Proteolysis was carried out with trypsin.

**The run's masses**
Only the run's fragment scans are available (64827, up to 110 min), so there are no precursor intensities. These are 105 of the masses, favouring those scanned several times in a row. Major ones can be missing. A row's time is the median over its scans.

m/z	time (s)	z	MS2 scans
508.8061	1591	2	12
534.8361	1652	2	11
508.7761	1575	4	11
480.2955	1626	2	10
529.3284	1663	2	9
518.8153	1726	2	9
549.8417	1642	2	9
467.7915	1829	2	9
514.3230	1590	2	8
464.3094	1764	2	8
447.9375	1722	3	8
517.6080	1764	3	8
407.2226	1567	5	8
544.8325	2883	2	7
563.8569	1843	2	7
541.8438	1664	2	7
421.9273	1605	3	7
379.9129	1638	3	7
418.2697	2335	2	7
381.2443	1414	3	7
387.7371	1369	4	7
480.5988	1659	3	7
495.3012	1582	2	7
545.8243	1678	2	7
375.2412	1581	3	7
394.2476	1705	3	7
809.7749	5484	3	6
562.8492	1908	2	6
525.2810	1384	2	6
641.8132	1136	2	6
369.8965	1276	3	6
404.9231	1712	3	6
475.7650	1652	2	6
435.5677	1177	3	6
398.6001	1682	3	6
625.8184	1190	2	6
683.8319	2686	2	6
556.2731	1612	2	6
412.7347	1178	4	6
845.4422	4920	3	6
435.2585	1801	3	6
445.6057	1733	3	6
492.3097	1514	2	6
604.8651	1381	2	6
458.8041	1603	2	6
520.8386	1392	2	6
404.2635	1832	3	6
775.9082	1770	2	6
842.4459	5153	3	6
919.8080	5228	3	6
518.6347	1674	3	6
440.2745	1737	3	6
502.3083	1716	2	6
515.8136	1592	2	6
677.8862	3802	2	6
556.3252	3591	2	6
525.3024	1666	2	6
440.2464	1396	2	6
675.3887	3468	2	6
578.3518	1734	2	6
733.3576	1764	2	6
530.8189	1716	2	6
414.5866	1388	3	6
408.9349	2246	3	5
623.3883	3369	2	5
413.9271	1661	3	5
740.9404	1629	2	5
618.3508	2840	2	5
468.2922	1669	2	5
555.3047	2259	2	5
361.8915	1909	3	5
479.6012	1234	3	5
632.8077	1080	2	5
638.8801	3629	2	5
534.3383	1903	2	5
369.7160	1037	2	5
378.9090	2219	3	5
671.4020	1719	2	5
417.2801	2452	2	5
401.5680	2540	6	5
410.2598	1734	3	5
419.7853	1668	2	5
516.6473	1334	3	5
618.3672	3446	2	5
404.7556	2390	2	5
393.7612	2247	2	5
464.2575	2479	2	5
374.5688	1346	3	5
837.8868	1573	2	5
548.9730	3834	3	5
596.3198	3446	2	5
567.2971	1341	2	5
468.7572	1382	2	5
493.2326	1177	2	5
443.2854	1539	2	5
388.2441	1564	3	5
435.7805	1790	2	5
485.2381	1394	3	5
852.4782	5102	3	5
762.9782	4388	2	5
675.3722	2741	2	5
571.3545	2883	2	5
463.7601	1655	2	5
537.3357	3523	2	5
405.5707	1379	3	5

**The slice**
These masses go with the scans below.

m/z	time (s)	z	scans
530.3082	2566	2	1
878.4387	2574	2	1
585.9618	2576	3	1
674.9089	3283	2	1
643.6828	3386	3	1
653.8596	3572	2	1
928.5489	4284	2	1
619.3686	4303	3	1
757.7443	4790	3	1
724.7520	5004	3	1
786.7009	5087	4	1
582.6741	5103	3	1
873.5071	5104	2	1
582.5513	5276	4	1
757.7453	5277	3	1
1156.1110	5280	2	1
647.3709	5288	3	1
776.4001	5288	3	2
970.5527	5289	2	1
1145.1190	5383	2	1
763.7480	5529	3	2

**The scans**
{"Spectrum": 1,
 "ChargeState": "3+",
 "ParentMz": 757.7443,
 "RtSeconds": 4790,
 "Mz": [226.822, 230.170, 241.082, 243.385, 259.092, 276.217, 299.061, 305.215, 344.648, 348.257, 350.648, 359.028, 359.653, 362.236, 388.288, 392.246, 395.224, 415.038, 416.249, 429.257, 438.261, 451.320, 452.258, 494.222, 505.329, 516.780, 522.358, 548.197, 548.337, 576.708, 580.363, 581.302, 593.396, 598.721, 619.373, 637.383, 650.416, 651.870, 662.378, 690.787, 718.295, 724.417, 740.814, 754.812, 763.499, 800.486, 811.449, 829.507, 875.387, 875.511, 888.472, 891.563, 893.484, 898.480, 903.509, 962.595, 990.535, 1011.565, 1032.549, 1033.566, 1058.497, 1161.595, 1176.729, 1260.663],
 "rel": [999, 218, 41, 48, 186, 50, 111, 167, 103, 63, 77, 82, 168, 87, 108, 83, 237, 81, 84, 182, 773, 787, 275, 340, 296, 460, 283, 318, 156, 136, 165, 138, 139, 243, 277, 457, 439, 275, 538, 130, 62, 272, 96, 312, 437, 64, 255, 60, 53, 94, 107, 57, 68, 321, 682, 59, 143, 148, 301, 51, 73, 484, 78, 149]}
Peak identities: 451.320 -> y1 +K[TMTpro] | 580.363 -> y2 +E | 637.383 -> y3 +G | 724.417 -> y4 +S | 811.449 -> y5 +S | 898.480 -> y6 +S | 1011.565 -> y7 +L | 392.246 -> b1 +[TMTpro]-S | 505.329 -> b2 +L | 903.509 -> b6 | 1032.549 -> b7 +E | 1161.595 -> b8 +E | 1260.663 -> b9 +V | 619.373 -> y3-H2O | 875.511 -> a6 | 305.215 -> intact tag
Best hit: [TMTpro]-SLSD[Dehydrated]TLEEVLSSSGEK[TMTpro]
Estimated confidence: 35%
Alternatives: [TMTpro]-SLSDT[Dehydrated]LEEVLSSSGEK[TMTpro] - 30%; [TMTpro]-SLS[Dehydrated]DTLEEVLSSSGEK[TMTpro] - 20%

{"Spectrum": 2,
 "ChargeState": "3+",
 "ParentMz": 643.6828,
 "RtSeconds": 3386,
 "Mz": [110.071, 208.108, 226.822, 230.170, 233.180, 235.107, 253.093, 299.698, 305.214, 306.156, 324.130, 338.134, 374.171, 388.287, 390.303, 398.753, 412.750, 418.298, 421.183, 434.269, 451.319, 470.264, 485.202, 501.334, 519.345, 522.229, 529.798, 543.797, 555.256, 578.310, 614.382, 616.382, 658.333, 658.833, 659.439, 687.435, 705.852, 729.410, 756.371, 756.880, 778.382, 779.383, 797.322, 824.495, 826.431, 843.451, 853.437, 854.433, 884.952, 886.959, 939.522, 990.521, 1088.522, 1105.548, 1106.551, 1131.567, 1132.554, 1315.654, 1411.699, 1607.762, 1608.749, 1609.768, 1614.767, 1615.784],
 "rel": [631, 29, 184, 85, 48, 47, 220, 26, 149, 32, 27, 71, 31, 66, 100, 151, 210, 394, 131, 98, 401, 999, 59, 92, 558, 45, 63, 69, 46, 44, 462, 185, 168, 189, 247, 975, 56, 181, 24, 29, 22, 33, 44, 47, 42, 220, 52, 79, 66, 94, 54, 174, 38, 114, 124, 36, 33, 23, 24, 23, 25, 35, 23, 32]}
Peak identities: 451.319 -> y1 +K[TMTpro] | 614.382 -> y2 +Y | 729.410 -> y3 +D | 843.451 -> y4 +N | 990.521 -> y5 +F | 1105.548 -> y6 +D | 705.852 -> y9++ +PAH | 756.371 -> y10++ +T | 418.298 -> b1 +[TMTpro]-I | 519.345 -> b2 +T | 687.435 -> b4 +PA | 824.495 -> b5 +H | 412.750 -> b5++ | 939.522 -> b6 +D | 470.264 -> b6++ | 543.797 -> b7++ +F | 1315.654 -> b9 +ND | 658.333 -> b9++ | 826.431 -> y4-NH3 | 1088.522 -> y6-NH3 | 501.334 -> b2-H2O | 390.303 -> a1 | 659.439 -> a4 | 253.093 -> internal HD | 306.156 -> internal PAH | 324.130 -> internal AHD | 421.183 -> internal PAHD | 110.071 -> H immonium | 305.214 -> intact tag | 658.833 -> b9++ M+1 | 1106.551 -> y6 M+1
Best hit: [TMTpro]-ITPAHDFNDYK[TMTpro]
Estimated confidence: 99%

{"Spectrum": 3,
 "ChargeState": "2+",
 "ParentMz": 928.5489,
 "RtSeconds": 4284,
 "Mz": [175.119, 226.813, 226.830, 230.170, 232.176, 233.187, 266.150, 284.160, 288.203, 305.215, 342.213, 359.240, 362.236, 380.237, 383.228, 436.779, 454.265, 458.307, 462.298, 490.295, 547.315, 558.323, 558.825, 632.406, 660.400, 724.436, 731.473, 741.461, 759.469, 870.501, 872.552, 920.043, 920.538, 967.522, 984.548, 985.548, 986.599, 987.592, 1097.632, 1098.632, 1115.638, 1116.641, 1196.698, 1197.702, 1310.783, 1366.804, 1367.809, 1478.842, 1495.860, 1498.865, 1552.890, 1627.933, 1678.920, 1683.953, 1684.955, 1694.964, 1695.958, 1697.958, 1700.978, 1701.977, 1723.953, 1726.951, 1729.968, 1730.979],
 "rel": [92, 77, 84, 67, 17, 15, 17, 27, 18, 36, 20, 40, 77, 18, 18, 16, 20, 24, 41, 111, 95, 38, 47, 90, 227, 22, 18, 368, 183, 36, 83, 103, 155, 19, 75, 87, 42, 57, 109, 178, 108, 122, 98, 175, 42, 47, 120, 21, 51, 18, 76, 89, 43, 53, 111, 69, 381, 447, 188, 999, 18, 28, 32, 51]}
Peak identities: 175.119 -> y1 +R | 288.203 -> y2 +I | 359.240 -> y3 +A | 458.307 -> y4 +V | 741.461 -> y7 +PSV | 870.501 -> y8 +E | 984.548 -> y9 +N | 1097.632 -> y10 +L | 1196.698 -> y11 +V | 1366.804 -> y13 +GI | 362.236 -> b1 +[TMTpro]-G | 490.295 -> b2 +Q | 547.315 -> b3 +G | 660.400 -> b4 +I | 759.469 -> b5 +V | 872.552 -> b6 +L | 986.599 -> b7 +N | 1115.638 -> b8 +E | 342.213 -> y3-NH3 | 724.436 -> y7-NH3 | 967.522 -> y9-NH3 | 462.298 -> a2 | 632.406 -> a4 | 731.473 -> a5 | 920.043 -> precursor-NH3++ | 266.150 -> internal PSV-H2O | 284.160 -> internal PSV | 383.228 -> internal PSVV | 454.265 -> internal PSVVA | 305.215 -> intact tag | 920.538 -> precursor-NH3++ M+1 | 985.548 -> y9 M+1 | 1116.641 -> b8 M+1
Best hit: [TMTpro]-GQGIVLNEPSVVAIR
Estimated confidence: 99%

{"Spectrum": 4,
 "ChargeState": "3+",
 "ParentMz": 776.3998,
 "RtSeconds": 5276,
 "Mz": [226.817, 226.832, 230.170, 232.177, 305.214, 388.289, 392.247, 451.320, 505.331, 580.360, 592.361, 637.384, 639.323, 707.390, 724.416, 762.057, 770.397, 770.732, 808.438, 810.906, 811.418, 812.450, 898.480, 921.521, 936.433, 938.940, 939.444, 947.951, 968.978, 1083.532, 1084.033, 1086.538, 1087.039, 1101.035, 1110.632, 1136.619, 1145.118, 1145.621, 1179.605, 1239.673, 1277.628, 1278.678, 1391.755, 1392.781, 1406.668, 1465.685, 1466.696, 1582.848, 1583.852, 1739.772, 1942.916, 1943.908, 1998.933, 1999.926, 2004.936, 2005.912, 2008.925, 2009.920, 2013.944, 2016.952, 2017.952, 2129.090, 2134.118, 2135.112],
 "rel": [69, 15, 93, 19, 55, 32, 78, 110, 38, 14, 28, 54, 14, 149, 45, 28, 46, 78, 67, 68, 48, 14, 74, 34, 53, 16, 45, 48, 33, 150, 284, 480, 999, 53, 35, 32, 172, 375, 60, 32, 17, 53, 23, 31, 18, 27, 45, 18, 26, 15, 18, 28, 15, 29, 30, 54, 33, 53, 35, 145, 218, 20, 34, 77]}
Peak identities: no ion series assigned
Best hit: no confident match

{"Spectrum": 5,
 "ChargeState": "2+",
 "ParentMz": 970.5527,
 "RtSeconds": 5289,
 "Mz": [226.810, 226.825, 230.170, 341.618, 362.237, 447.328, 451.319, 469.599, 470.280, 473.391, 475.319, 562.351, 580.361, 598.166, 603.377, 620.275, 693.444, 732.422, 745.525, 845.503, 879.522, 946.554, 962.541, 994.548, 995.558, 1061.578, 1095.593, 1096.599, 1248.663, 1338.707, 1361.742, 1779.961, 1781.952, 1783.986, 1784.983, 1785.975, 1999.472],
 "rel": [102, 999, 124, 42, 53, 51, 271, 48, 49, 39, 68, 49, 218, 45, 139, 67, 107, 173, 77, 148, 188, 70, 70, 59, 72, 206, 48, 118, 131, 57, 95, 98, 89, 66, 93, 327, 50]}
Peak identities: 451.319 -> y1 +K[TMTpro] | 580.361 -> y2 +E | 693.444 -> y3 +I | 879.522 -> y4 +W | 994.548 -> y5 +D | 1095.593 -> y6 +T | 362.237 -> b1 +[TMTpro]-G | 475.319 -> b2 +L | 603.377 -> b3 +Q | 732.422 -> b4 +E | 845.503 -> b5 +I | 946.554 -> b6 +T | 1061.578 -> b7 +D | 562.351 -> y2-H2O | 447.328 -> a2 | 995.558 -> y5 M+1
Best hit: [TMTpro]-GLQEITDWIEK[TMTpro]
Estimated confidence: 99%

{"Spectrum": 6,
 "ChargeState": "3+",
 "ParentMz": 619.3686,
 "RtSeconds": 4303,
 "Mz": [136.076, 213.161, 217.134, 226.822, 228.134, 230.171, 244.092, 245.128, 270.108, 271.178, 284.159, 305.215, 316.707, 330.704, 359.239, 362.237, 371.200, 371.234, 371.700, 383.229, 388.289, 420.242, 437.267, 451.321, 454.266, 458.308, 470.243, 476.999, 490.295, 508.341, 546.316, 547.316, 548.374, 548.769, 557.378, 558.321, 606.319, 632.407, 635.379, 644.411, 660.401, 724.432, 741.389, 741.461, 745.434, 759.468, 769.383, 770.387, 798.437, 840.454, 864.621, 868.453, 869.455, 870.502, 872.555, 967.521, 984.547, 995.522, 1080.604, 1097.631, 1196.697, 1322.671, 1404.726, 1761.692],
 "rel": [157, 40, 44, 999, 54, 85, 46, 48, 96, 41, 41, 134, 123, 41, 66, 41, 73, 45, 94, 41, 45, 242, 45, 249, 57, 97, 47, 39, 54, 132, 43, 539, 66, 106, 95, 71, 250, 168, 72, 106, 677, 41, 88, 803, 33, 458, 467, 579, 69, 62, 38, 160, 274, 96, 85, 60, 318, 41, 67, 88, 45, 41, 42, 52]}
Same neutral mass as scan 3, in a different charge state and at about the same time. Recurring here: scan 3's b6, y3, y4, y7, y8, y9, y10 and y11.
Peak identities: 359.239 -> y3 +AIR | 458.308 -> y4 +V | 557.378 -> y5 +V | 644.411 -> y6 +S | 741.461 -> y7 +P | 371.234 -> y7++ | 870.502 -> y8 +E | 984.547 -> y9 +N | 1097.631 -> y10 +L | 1196.697 -> y11 +V | 437.267 -> y12+++ +I | 362.237 -> b1 +[TMTpro]-G | 490.295 -> b2 +Q | 547.316 -> b3 +G | 660.401 -> b4 +I | 759.468 -> b5 +V | 872.555 -> b6 +L | 271.178 -> y2-NH3 | 724.432 -> y7-NH3 | 967.521 -> y9-NH3 | 1080.604 -> y10-NH3 | 632.407 -> a4 | 213.161 -> internal IV | 228.134 -> internal LN | 244.092 -> internal NE | 284.159 -> internal PSV | 383.229 -> internal PSVV | 454.266 -> internal PSVVA | 305.215 -> intact tag
Best hit: [TMTpro]-GQGIVLNEPSVVAIR
Estimated confidence: 99%

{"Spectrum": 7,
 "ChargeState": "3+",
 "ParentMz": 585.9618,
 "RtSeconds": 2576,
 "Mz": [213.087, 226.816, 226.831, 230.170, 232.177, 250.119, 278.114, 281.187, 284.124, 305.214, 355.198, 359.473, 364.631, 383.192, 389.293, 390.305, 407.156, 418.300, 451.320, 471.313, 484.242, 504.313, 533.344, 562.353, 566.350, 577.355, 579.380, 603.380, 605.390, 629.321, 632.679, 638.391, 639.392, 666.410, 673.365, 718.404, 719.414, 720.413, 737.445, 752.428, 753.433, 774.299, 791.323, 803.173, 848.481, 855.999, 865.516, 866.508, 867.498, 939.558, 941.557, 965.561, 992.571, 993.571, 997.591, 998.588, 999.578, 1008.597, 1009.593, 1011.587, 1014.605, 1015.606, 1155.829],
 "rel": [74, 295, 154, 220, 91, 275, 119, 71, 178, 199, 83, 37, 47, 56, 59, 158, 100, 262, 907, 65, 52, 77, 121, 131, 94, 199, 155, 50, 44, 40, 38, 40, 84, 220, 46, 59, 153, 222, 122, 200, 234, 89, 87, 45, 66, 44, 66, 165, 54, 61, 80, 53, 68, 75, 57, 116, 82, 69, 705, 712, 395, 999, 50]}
Peak identities: 451.320 -> y1 +K[TMTpro] | 579.380 -> y2 +Q | 666.410 -> y3 +S | 737.445 -> y4 +A | 965.561 -> y6 +VE | 278.114 -> b2 +NY | 407.156 -> b3 +E | 791.323 -> b7 | 562.353 -> y2-NH3 | 848.481 -> y5-H2O | 774.299 -> b7-NH3 | 250.119 -> a2 | 284.124 -> internal PDA | 383.192 -> internal PDAV | 305.214 -> intact tag
Best hit: NYETPDAVEASQK[TMTpro]
Estimated confidence: 99%

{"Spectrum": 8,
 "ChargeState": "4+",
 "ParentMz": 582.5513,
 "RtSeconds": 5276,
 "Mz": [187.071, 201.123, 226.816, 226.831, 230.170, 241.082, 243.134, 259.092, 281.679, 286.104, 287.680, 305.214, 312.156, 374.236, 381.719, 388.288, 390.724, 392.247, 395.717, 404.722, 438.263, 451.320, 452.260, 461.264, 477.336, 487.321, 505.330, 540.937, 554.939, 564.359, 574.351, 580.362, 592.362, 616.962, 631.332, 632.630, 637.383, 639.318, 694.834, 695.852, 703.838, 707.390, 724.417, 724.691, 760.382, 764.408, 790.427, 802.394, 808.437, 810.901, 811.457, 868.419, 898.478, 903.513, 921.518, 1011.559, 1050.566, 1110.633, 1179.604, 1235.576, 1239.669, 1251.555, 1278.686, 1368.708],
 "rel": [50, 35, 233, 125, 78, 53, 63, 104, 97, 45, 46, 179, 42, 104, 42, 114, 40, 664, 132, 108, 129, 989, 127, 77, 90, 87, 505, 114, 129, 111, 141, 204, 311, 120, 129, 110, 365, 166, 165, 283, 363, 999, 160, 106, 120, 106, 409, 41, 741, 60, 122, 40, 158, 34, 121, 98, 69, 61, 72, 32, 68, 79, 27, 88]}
Peak identities: 451.320 -> y1 +K[TMTpro] | 580.362 -> y2 +E | 637.383 -> y3 +G | 724.417 -> y4 +S | 898.478 -> y6 +SS | 1011.559 -> y7 +L | 1110.633 -> y8 +V | 639.318 -> y9++ +E[Cation:K] | 703.838 -> y10++ +E | 760.382 -> y11++ +L | 810.901 -> y12++ +T | 868.419 -> y13++ +D | 392.247 -> b1 +[TMTpro]-S | 505.330 -> b2 +L | 592.362 -> b3 +S | 707.390 -> b4 +D | 808.437 -> b5 +T | 921.518 -> b6 +L | 1050.566 -> b7 +E | 281.679 -> y2-H2O++ | 694.834 -> y10-H2O++ | 802.394 -> y12-NH3++ | 487.321 -> b2-H2O | 574.351 -> b3-H2O | 790.427 -> b5-H2O | 903.513 -> b6-H2O | 477.336 -> a2 | 187.071 -> internal GE | 201.123 -> internal LS | 243.134 -> internal LE | 305.214 -> intact tag
Best hit: [TMTpro]-SLSDTLEEVLSSSGEK[TMTpro] with a potassium ion in place of a proton (+37.956 Da); the site is not settled
Estimated confidence: 90%

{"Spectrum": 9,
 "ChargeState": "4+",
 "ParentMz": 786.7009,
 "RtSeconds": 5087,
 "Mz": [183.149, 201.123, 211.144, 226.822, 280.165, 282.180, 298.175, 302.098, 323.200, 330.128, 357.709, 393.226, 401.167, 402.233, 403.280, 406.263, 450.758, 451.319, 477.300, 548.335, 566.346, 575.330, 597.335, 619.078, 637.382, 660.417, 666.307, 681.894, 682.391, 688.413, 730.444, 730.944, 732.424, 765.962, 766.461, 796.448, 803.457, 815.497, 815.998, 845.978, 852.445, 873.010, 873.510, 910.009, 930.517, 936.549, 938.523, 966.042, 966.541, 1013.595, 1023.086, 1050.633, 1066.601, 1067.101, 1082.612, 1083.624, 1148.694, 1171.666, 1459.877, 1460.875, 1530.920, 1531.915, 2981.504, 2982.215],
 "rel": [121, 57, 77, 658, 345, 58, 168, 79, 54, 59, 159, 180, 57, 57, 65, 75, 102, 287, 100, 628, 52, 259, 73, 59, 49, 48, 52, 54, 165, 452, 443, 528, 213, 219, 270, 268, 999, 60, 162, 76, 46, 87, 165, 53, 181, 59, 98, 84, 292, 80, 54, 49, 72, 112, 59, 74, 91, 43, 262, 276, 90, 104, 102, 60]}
Peak identities: 936.549 -> y5 | 1148.694 -> y7 +VI | 1459.877 -> y10 +PTI | 730.444 -> y10++ | 1530.920 -> y11 +A | 765.962 -> y11++ | 815.497 -> y12++ +V | 873.010 -> y13++ +D | 930.517 -> y14++ +D | 966.042 -> y15++ +A | 406.263 -> b1 +[TMTpro]-T | 477.300 -> b2 +A | 548.335 -> b3 +A | 732.424 -> b5 +PS | 803.457 -> b6 +A | 1013.595 -> b8 +PL | 1082.612 -> b9-H2O | 280.165 -> internal PLS-H2O | 282.180 -> internal APL | 298.175 -> internal PLS | 302.098 -> internal ADD | 330.128 -> internal DDV | 401.167 -> internal ADDV | 730.944 -> y10++ M+1 | 766.461 -> y11++ M+1 | 873.510 -> y13++ M+1 | 1083.624 -> b9-H2O M+1 | 1460.875 -> y10 M+1 | 1531.915 -> y11 M+1
Best hit: [TMTpro]-TAAPSAPLSIADDVAPTIVIAK[TMTpro]EER
Estimated confidence: 99%

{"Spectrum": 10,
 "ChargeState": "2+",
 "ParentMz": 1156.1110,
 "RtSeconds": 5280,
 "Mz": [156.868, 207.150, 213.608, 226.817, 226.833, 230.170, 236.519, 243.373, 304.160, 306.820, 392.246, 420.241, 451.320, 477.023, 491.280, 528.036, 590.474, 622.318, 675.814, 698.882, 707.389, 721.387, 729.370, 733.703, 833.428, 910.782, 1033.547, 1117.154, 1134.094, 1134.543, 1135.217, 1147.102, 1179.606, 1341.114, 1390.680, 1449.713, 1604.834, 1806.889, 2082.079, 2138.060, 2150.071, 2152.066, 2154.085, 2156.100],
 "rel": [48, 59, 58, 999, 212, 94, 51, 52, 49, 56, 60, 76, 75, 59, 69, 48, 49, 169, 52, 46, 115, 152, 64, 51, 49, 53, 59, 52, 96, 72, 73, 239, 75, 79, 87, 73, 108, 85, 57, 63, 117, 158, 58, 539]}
Against scan 8, the neutral mass is about 15.97 Da lighter. Recurring here: scan 8's b1, b4 and y1.
Peak identities: 451.320 -> y1 +K[TMTpro] | 833.428 -> y5 | 1033.547 -> y7 +LS | 1604.834 -> y12 | 1806.889 -> y14 +SD | 392.246 -> b1 +[TMTpro]-S | 707.389 -> b4 +LSD | 1179.606 -> b8 | 729.370 -> y4-NH3 | 1147.102 -> precursor-H2O++
Best hit: [TMTpro]-SLSDTLEEVLSSSGEK[TMTpro], carrying a sodium ion in place of a proton (+21.982 Da) at an undetermined site
Estimated confidence: 90%

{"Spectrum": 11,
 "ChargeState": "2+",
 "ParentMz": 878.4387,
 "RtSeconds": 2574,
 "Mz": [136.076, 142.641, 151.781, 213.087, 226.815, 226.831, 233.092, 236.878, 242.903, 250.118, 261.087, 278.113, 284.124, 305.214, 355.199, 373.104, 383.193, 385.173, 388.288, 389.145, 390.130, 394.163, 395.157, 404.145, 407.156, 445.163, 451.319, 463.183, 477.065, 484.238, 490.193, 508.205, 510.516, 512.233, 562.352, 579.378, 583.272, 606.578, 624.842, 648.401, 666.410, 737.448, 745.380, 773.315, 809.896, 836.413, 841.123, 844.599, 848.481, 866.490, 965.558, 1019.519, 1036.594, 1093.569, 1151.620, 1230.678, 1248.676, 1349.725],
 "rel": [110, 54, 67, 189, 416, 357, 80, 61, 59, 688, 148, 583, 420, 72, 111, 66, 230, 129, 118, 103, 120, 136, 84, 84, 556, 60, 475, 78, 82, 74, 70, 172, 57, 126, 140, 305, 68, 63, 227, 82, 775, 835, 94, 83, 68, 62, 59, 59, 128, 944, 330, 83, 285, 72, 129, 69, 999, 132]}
The same neutral mass as scan 7, at another charge and at about the same time. The peaks in common include scan 7's b2, b3, y1, y2, y3, y4 and y6.
Peak identities: 451.319 -> y1 +K[TMTpro] | 579.378 -> y2 +Q | 666.410 -> y3 +S | 737.448 -> y4 +A | 866.490 -> y5 +E | 965.558 -> y6 +V | 1036.594 -> y7 +A | 1151.620 -> y8 +D | 1248.676 -> y9 +P | 624.842 -> y9++ | 1349.725 -> y10 +T | 278.113 -> b2 +NY | 407.156 -> b3 +E | 508.205 -> b4 +T | 562.352 -> y2-NH3 | 648.401 -> y3-H2O | 848.481 -> y5-H2O | 261.087 -> b2-NH3 | 389.145 -> b3-H2O | 390.130 -> b3-NH3 | 490.193 -> b4-H2O | 773.315 -> b7-H2O | 250.118 -> a2 | 213.087 -> internal PD | 284.124 -> internal PDA | 383.193 -> internal PDAV | 385.173 -> internal TPDA | 394.163 -> internal YET | 512.233 -> internal PDAVE | 583.272 -> internal PDAVEA | 136.076 -> Y immonium | 305.214 -> intact tag
Best hit: NYETPDAVEASQK[TMTpro]
Estimated confidence: 99%

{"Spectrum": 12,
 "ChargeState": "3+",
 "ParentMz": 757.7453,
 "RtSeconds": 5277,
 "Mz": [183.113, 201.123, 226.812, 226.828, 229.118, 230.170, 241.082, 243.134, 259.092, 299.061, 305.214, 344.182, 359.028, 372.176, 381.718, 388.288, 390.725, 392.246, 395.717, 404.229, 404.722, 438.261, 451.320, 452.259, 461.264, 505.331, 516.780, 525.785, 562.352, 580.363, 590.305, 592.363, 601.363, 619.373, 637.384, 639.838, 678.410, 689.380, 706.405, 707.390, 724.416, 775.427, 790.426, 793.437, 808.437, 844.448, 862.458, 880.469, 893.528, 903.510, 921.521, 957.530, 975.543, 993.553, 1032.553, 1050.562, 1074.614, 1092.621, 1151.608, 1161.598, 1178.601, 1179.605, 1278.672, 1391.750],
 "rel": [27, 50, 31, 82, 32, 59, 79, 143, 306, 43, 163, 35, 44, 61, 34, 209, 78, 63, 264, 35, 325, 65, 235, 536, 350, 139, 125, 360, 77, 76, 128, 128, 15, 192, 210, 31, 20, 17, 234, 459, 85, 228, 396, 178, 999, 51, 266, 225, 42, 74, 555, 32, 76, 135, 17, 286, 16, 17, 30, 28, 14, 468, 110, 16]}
Against scan 10, the neutral mass is about 39.99 Da lighter. The peaks in common include scan 10's b1, b4, b8 and y1. Shifted by that mass: scan 10's y5 to 793.437, y7 to 993.553.
Peak identities: 451.320 -> y1 +K[TMTpro] | 580.363 -> y2 +E | 637.384 -> y3 +G | 724.416 -> y4 +S | 793.437 -> y5 +S[Dehydrated] | 880.469 -> y6 +S | 993.553 -> y7 +L | 1092.621 -> y8 +V | 392.246 -> b1 +[TMTpro]-S | 505.331 -> b2 +L | 592.363 -> b3 +S | 707.390 -> b4 +D | 808.437 -> b5 +T | 921.521 -> b6 +L | 1050.562 -> b7 +E | 1179.605 -> b8 +E | 1278.672 -> b9 +V | 1391.750 -> b10 +L | 562.352 -> y2-H2O | 619.373 -> y3-H2O | 706.405 -> y4-H2O | 775.427 -> y5-H2O | 862.458 -> y6-H2O | 975.543 -> y7-H2O | 1074.614 -> y8-H2O | 689.380 -> b4-H2O | 790.426 -> b5-H2O | 903.510 -> b6-H2O | 1032.553 -> b7-H2O | 1161.598 -> b8-H2O | 893.528 -> a6 | 1151.608 -> a8 | 183.113 -> internal LS-H2O | 201.123 -> internal LS | 229.118 -> internal EV | 241.082 -> internal EE-H2O | 243.134 -> internal LE | 259.092 -> internal EE | 344.182 -> internal TLE | 372.176 -> internal LEE | 305.214 -> intact tag
Best hit: [TMTpro]-SLSDTLEEVLSS[Dehydrated]SGEK[TMTpro]
Estimated confidence: 55%
Alternatives: [TMTpro]-SLSDTLEEVLSSS[Dehydrated]GEK[TMTpro] - 30%

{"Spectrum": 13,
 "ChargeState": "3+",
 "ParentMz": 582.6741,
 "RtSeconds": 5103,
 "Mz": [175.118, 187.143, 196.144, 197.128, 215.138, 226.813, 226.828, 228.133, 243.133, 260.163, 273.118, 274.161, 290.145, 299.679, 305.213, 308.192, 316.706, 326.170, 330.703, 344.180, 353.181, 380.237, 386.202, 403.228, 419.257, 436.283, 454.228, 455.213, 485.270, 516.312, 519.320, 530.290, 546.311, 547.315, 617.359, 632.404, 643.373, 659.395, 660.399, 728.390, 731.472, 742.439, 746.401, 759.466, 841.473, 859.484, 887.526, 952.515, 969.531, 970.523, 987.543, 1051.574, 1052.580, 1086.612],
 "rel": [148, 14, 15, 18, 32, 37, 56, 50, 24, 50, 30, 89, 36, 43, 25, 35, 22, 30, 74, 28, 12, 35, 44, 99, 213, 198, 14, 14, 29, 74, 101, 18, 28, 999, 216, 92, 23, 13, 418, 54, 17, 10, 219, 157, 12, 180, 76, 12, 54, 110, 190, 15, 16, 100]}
Peak identities: 175.118 -> y1 +R | 290.145 -> y2 +D | 403.228 -> y3 +L | 516.312 -> y4 +I | 617.359 -> y5 +T | 746.401 -> y6 +E | 859.484 -> y7 +L | 987.543 -> y8 +Q | 1086.612 -> y9 +V | 419.257 -> b1 +[TMTpro]-N | 547.315 -> b2 +Q | 660.399 -> b3 +I | 759.466 -> b4 +V | 887.526 -> b5 +Q | 273.118 -> y2-NH3 | 386.202 -> y3-NH3 | 728.390 -> y6-H2O | 841.473 -> y7-H2O | 969.531 -> y8-H2O | 970.523 -> y8-NH3 | 485.270 -> y8-H2O++ | 530.290 -> b2-NH3 | 643.373 -> b3-NH3 | 742.439 -> b4-NH3 | 519.320 -> a2 | 632.404 -> a3 | 731.472 -> a4 | 187.143 -> internal TI-CO | 197.128 -> internal TI-H2O | 215.138 -> internal TI | 228.133 -> internal VQ | 243.133 -> internal LE | 326.170 -> internal LET-H2O | 344.180 -> internal LET | 305.213 -> intact tag
Best hit: [TMTpro]-NQIVQLETILDR
Estimated confidence: 99%

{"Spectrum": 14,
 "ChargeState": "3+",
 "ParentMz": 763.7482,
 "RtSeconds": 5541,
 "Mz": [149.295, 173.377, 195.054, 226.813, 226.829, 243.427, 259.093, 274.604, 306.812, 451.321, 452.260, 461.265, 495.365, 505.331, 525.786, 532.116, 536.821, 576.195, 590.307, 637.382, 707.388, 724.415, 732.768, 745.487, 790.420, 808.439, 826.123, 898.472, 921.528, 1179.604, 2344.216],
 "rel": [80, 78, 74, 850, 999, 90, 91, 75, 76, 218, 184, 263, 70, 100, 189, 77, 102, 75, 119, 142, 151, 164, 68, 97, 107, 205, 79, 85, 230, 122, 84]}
Against scan 10, the neutral mass is about 21.98 Da lighter. Recurring here: scan 10's b4, b8 and y1.
Peak identities: 451.321 -> y1 +K[TMTpro] | 637.382 -> y3 +GE | 724.415 -> y4 +S | 898.472 -> y6 +SS | 505.331 -> b2 +[TMTpro]-SL | 707.388 -> b4 +SD | 808.439 -> b5 +T | 921.528 -> b6 +L | 1179.604 -> b8 +EE | 790.420 -> b5-H2O
Best hit: [TMTpro]-SLSDTLEEVLSSSGEK[TMTpro]
Estimated confidence: 99%

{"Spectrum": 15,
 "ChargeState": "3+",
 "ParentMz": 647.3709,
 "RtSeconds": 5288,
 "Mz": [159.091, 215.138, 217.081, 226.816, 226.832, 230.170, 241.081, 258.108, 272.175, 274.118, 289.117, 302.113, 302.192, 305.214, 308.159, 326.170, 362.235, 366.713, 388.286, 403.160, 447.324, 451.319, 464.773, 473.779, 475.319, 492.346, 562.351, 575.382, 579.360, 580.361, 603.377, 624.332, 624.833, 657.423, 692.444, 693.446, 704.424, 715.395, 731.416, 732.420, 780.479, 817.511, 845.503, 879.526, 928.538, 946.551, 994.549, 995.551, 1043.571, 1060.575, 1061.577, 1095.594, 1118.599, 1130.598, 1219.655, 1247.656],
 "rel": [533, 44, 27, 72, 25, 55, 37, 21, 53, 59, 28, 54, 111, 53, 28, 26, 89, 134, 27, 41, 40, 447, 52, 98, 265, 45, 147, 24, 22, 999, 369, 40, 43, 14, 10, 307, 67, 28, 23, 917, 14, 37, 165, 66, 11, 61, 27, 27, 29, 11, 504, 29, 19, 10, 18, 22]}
Same neutral mass as scan 5, in a different charge state and at about the same time. Shared peaks include that scan's b6, b7, y1, y2, y3, y4, y5 and y6.
Peak identities: 451.319 -> y1 +K[TMTpro] | 580.361 -> y2 +E | 693.446 -> y3 +I | 879.526 -> y4 +W | 994.549 -> y5 +D | 1095.594 -> y6 +T | 362.235 -> b1 +[TMTpro]-G | 475.319 -> b2 +L | 603.377 -> b3 +Q | 732.420 -> b4 +E | 845.503 -> b5 +I | 946.551 -> b6 +T | 1061.577 -> b7 +D | 1247.656 -> b8 +W | 562.351 -> y2-H2O | 715.395 -> b4-NH3 | 928.538 -> b6-H2O | 1043.571 -> b7-H2O | 447.324 -> a2 | 575.382 -> a3 | 704.424 -> a4 | 817.511 -> a5 | 1219.655 -> a8 | 215.138 -> internal IT | 217.081 -> internal TD | 258.108 -> internal QE | 274.118 -> internal DW-CO | 302.113 -> internal DW | 403.160 -> internal TDW | 159.091 -> W immonium | 305.214 -> intact tag | 995.551 -> y5 M+1
Best hit: [TMTpro]-GLQEITDWIEK[TMTpro]
Estimated confidence: 99%

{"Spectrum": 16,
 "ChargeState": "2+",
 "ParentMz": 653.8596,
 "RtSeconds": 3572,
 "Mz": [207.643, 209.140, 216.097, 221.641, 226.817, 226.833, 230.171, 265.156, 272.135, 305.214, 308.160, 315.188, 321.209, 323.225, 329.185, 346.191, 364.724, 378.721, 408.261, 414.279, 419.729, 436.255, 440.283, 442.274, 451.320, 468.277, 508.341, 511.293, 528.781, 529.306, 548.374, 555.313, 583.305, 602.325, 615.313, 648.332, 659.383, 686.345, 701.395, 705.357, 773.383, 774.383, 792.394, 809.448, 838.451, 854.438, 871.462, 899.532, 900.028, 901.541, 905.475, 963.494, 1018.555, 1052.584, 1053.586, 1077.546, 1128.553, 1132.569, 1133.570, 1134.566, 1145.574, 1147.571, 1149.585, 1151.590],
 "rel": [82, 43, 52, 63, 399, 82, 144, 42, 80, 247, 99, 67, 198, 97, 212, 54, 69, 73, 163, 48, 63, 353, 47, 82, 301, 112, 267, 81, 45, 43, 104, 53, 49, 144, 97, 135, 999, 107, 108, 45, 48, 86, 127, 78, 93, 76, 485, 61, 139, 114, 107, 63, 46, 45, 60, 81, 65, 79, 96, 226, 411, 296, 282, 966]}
Peak identities: 659.383 -> y6 | 871.462 -> y8 +PD | 436.255 -> b1 +[TMTpro]-M | 648.332 -> b3 +PD | 705.357 -> b4 +G | 792.394 -> b5 +S | 905.475 -> b6 +L | 1018.555 -> b7 +L | 272.135 -> y2-NH3 | 854.438 -> y8-NH3 | 774.383 -> b5-H2O | 408.261 -> a1 | 583.305 -> internal PDGSLL | 305.214 -> intact tag
Best hit: [TMTpro]-MPDGSLLNR
Estimated confidence: 99%

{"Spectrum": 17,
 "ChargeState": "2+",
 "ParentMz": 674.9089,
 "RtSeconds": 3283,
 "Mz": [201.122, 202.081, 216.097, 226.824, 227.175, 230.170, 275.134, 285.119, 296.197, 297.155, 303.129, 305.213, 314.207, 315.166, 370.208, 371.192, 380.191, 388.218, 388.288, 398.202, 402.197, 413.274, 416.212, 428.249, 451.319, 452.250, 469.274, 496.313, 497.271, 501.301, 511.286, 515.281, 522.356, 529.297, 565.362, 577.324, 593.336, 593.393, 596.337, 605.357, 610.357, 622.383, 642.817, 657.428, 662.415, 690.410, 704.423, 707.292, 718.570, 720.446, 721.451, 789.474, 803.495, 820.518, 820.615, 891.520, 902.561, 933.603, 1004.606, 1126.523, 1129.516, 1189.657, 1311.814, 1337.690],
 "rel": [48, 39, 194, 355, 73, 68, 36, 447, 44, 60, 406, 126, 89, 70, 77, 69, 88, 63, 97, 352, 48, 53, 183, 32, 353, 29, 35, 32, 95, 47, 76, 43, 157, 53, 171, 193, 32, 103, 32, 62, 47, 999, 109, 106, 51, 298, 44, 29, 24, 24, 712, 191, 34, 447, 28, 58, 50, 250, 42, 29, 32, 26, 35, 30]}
Peak identities: 451.319 -> y1 +K[TMTpro] | 565.362 -> y2 +N | 622.383 -> y3 +G | 721.451 -> y4 +V | 820.518 -> y5 +V | 933.603 -> y6 +I | 216.097 -> b2 +TN | 303.129 -> b3 +S | 416.212 -> b4 +I | 529.297 -> b5 +I | 605.357 -> y3-NH3 | 704.423 -> y4-NH3 | 803.495 -> y5-NH3 | 285.119 -> b3-H2O | 398.202 -> b4-H2O | 511.286 -> b5-H2O | 610.357 -> b6-H2O | 275.134 -> a3 | 388.218 -> a4 | 501.301 -> a5 | 201.122 -> internal SI | 202.081 -> internal NS | 227.175 -> internal II | 296.197 -> internal SII-H2O | 297.155 -> internal NSI-H2O | 314.207 -> internal SII | 315.166 -> internal NSI | 370.208 -> internal VVGN | 413.274 -> internal SIIV | 428.249 -> internal NSII | 305.213 -> intact tag
Best hit: TNSIIVVGNK[TMTpro]
Estimated confidence: 99%

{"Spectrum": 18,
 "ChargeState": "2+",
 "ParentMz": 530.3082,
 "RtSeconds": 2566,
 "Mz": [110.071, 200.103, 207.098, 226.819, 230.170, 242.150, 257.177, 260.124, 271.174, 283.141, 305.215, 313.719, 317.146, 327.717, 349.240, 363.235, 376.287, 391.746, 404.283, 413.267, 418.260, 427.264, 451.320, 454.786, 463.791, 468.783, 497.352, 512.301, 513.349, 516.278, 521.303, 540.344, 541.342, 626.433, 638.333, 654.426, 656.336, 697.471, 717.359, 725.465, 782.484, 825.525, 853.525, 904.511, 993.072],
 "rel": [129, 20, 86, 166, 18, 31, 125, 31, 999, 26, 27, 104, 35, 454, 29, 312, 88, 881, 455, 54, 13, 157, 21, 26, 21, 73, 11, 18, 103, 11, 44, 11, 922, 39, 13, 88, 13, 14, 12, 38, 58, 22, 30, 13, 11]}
Peak identities: 207.098 -> y2 +TS | 656.336 -> y7 | 404.283 -> b1 +[TMTpro]-V | 541.342 -> b2 +H | 654.426 -> b3 +L | 725.465 -> b4 +A | 363.235 -> b4++ | 782.484 -> b5 +G | 391.746 -> b5++ | 853.525 -> b6 +A | 427.264 -> b6++ | 260.124 -> y3-H2O | 317.146 -> y4-H2O | 418.260 -> b6-H2O++ | 468.783 -> b7-H2O++ | 376.287 -> a1 | 513.349 -> a2 | 626.433 -> a3 | 697.471 -> a4 | 825.525 -> a6 | 521.303 -> precursor-H2O++ | 200.103 -> internal AGA | 242.150 -> internal LAG | 110.071 -> H immonium | 305.215 -> intact tag
Best hit: [TMTpro]-VHLAGATS
Estimated confidence: 99%

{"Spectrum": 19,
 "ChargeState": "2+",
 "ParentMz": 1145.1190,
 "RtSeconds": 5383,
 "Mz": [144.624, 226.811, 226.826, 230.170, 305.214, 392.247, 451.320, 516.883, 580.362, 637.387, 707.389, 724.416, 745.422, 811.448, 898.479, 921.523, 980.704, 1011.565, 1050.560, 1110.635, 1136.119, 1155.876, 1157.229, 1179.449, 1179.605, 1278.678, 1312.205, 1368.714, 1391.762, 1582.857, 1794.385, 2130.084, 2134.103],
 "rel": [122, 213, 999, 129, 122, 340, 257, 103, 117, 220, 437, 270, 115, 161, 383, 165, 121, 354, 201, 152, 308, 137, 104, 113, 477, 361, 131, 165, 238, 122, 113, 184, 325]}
The same neutral mass as scan 14, in a different charge state, but 3 min earlier. Recurring here: scan 14's b4, b6, b8, y1, y3, y4 and y6.
Peak identities: 451.320 -> y1 +K[TMTpro] | 580.362 -> y2 +E | 637.387 -> y3 +G | 724.416 -> y4 +S | 811.448 -> y5 +S | 898.479 -> y6 +S | 1011.565 -> y7 +L | 1110.635 -> y8 +V | 1368.714 -> y10 +EE | 1582.857 -> y12 +TL | 392.247 -> b1 +[TMTpro]-S | 707.389 -> b4 +LSD | 921.523 -> b6 +TL | 1050.560 -> b7 +E | 1179.605 -> b8 +E | 1278.678 -> b9 +V | 1391.762 -> b10 +L | 1136.119 -> precursor-H2O++ | 305.214 -> intact tag
Best hit: [TMTpro]-SLSDTLEEVLSSSGEK[TMTpro]
Estimated confidence: 99%

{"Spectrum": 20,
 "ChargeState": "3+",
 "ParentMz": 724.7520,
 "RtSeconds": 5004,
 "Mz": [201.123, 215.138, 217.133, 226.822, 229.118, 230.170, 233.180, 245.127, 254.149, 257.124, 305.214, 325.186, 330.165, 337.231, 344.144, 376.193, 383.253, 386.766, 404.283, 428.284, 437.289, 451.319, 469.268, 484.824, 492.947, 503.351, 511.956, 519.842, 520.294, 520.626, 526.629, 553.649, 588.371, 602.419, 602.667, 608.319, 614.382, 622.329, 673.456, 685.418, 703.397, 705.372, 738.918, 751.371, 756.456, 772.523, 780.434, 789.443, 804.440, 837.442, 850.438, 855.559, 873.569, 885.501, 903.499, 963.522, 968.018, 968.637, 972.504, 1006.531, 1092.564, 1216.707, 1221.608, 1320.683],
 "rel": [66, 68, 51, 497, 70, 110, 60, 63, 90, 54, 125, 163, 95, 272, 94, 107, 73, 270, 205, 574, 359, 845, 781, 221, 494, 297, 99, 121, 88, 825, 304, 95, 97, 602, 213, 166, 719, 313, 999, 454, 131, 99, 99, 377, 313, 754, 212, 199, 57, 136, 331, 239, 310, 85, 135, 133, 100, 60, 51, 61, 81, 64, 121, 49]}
Peak identities: 451.319 -> y1 +K[TMTpro] | 614.382 -> y2 +Y | 685.418 -> y3 +A | 756.456 -> y4 +A | 885.501 -> y5 +E | 404.283 -> b1 +[TMTpro]-V | 503.351 -> b2 +V | 602.419 -> b3 +V | 673.456 -> b4 +A | 772.523 -> b5 +V | 873.569 -> b6 +T | 1216.707 -> b9 +LDD | 855.559 -> b6-H2O | 968.637 -> b7-H2O | 330.165 -> internal TLD | 344.144 -> internal LDD | 305.214 -> intact tag
Best hit: [TMTpro]-VVVAVTLDDAEAAYK[TMTpro]
Estimated confidence: 99%

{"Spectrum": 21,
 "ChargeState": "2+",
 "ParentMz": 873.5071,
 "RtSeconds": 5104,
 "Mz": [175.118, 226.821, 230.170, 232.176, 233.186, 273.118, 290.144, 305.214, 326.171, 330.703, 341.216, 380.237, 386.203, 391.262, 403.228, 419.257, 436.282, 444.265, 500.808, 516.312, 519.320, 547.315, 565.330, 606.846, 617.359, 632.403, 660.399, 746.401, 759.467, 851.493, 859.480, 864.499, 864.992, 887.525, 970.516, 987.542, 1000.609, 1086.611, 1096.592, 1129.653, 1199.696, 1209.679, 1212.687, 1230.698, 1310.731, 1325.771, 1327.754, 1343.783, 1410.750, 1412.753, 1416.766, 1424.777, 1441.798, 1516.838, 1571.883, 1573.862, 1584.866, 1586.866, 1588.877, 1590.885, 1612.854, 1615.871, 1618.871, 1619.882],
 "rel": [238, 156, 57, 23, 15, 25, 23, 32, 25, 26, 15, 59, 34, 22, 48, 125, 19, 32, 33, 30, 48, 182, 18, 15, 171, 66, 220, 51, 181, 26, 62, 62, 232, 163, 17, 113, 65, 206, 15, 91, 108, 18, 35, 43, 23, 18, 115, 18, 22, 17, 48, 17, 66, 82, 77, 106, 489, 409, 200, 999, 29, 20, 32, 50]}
The same neutral mass as scan 13, in a different charge state and at about the same time. Recurring here: scan 13's y2, y3, y4, y5, y6, y7, y8 and y9.
Peak identities: 175.118 -> y1 +R | 290.144 -> y2 +D | 403.228 -> y3 +L | 516.312 -> y4 +I | 617.359 -> y5 +T | 746.401 -> y6 +E | 859.480 -> y7 +L | 987.542 -> y8 +Q | 1086.611 -> y9 +V | 1199.696 -> y10 +I | 1327.754 -> y11 +Q | 419.257 -> b1 +[TMTpro]-N | 547.315 -> b2 +Q | 660.399 -> b3 +I | 759.467 -> b4 +V | 887.525 -> b5 +Q | 1000.609 -> b6 +L | 1129.653 -> b7 +E | 1230.698 -> b8 +T | 1343.783 -> b9 +I | 1571.883 -> b11 +LD | 273.118 -> y2-NH3 | 386.203 -> y3-NH3 | 970.516 -> y8-NH3 | 1310.731 -> y11-NH3 | 1212.687 -> b8-H2O | 1325.771 -> b9-H2O | 391.262 -> a1 | 519.320 -> a2 | 632.403 -> a3 | 864.499 -> precursor-H2O++ | 864.992 -> precursor-NH3++ | 341.216 -> internal QIV | 305.214 -> intact tag
Best hit: [TMTpro]-NQIVQLETILDR
Estimated confidence: 99%

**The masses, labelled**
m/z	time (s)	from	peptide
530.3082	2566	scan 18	[TMTpro]-VHLAGATS
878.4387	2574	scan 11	NYETPDAVEASQK[TMTpro]
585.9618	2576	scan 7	NYETPDAVEASQK[TMTpro]
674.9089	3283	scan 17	TNSIIVVGNK[TMTpro]
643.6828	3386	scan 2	[TMTpro]-ITPAHDFNDYK[TMTpro]
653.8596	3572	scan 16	[TMTpro]-MPDGSLLNR
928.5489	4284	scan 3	[TMTpro]-GQGIVLNEPSVVAIR
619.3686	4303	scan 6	[TMTpro]-GQGIVLNEPSVVAIR
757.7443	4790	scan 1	[TMTpro]-SLSD[Dehydrated]TLEEVLSSSGEK[TMTpro] (site uncertain)
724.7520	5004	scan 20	[TMTpro]-VVVAVTLDDAEAAYK[TMTpro]
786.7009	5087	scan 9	[TMTpro]-TAAPSAPLSIADDVAPTIVIAK[TMTpro]EER
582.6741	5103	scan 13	[TMTpro]-NQIVQLETILDR
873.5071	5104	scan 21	[TMTpro]-NQIVQLETILDR
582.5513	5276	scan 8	[TMTpro]-SLSDTLEEVLSSSGEK[TMTpro], carrying a potassium ion in place of a proton (+37.956 Da) at an undetermined site
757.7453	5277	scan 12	[TMTpro]-SLSDTLEEVLSS[Dehydrated]SGEK[TMTpro] (site uncertain)
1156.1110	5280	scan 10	[TMTpro]-SLSDTLEEVLSSSGEK[TMTpro] and a sodium ion in place of a proton (+21.982 Da), position not fixed by the fragments
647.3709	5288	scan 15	[TMTpro]-GLQEITDWIEK[TMTpro]
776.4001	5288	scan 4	unlabelled
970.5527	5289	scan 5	[TMTpro]-GLQEITDWIEK[TMTpro]
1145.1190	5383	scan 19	[TMTpro]-SLSDTLEEVLSSSGEK[TMTpro]
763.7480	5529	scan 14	[TMTpro]-SLSDTLEEVLSSSGEK[TMTpro]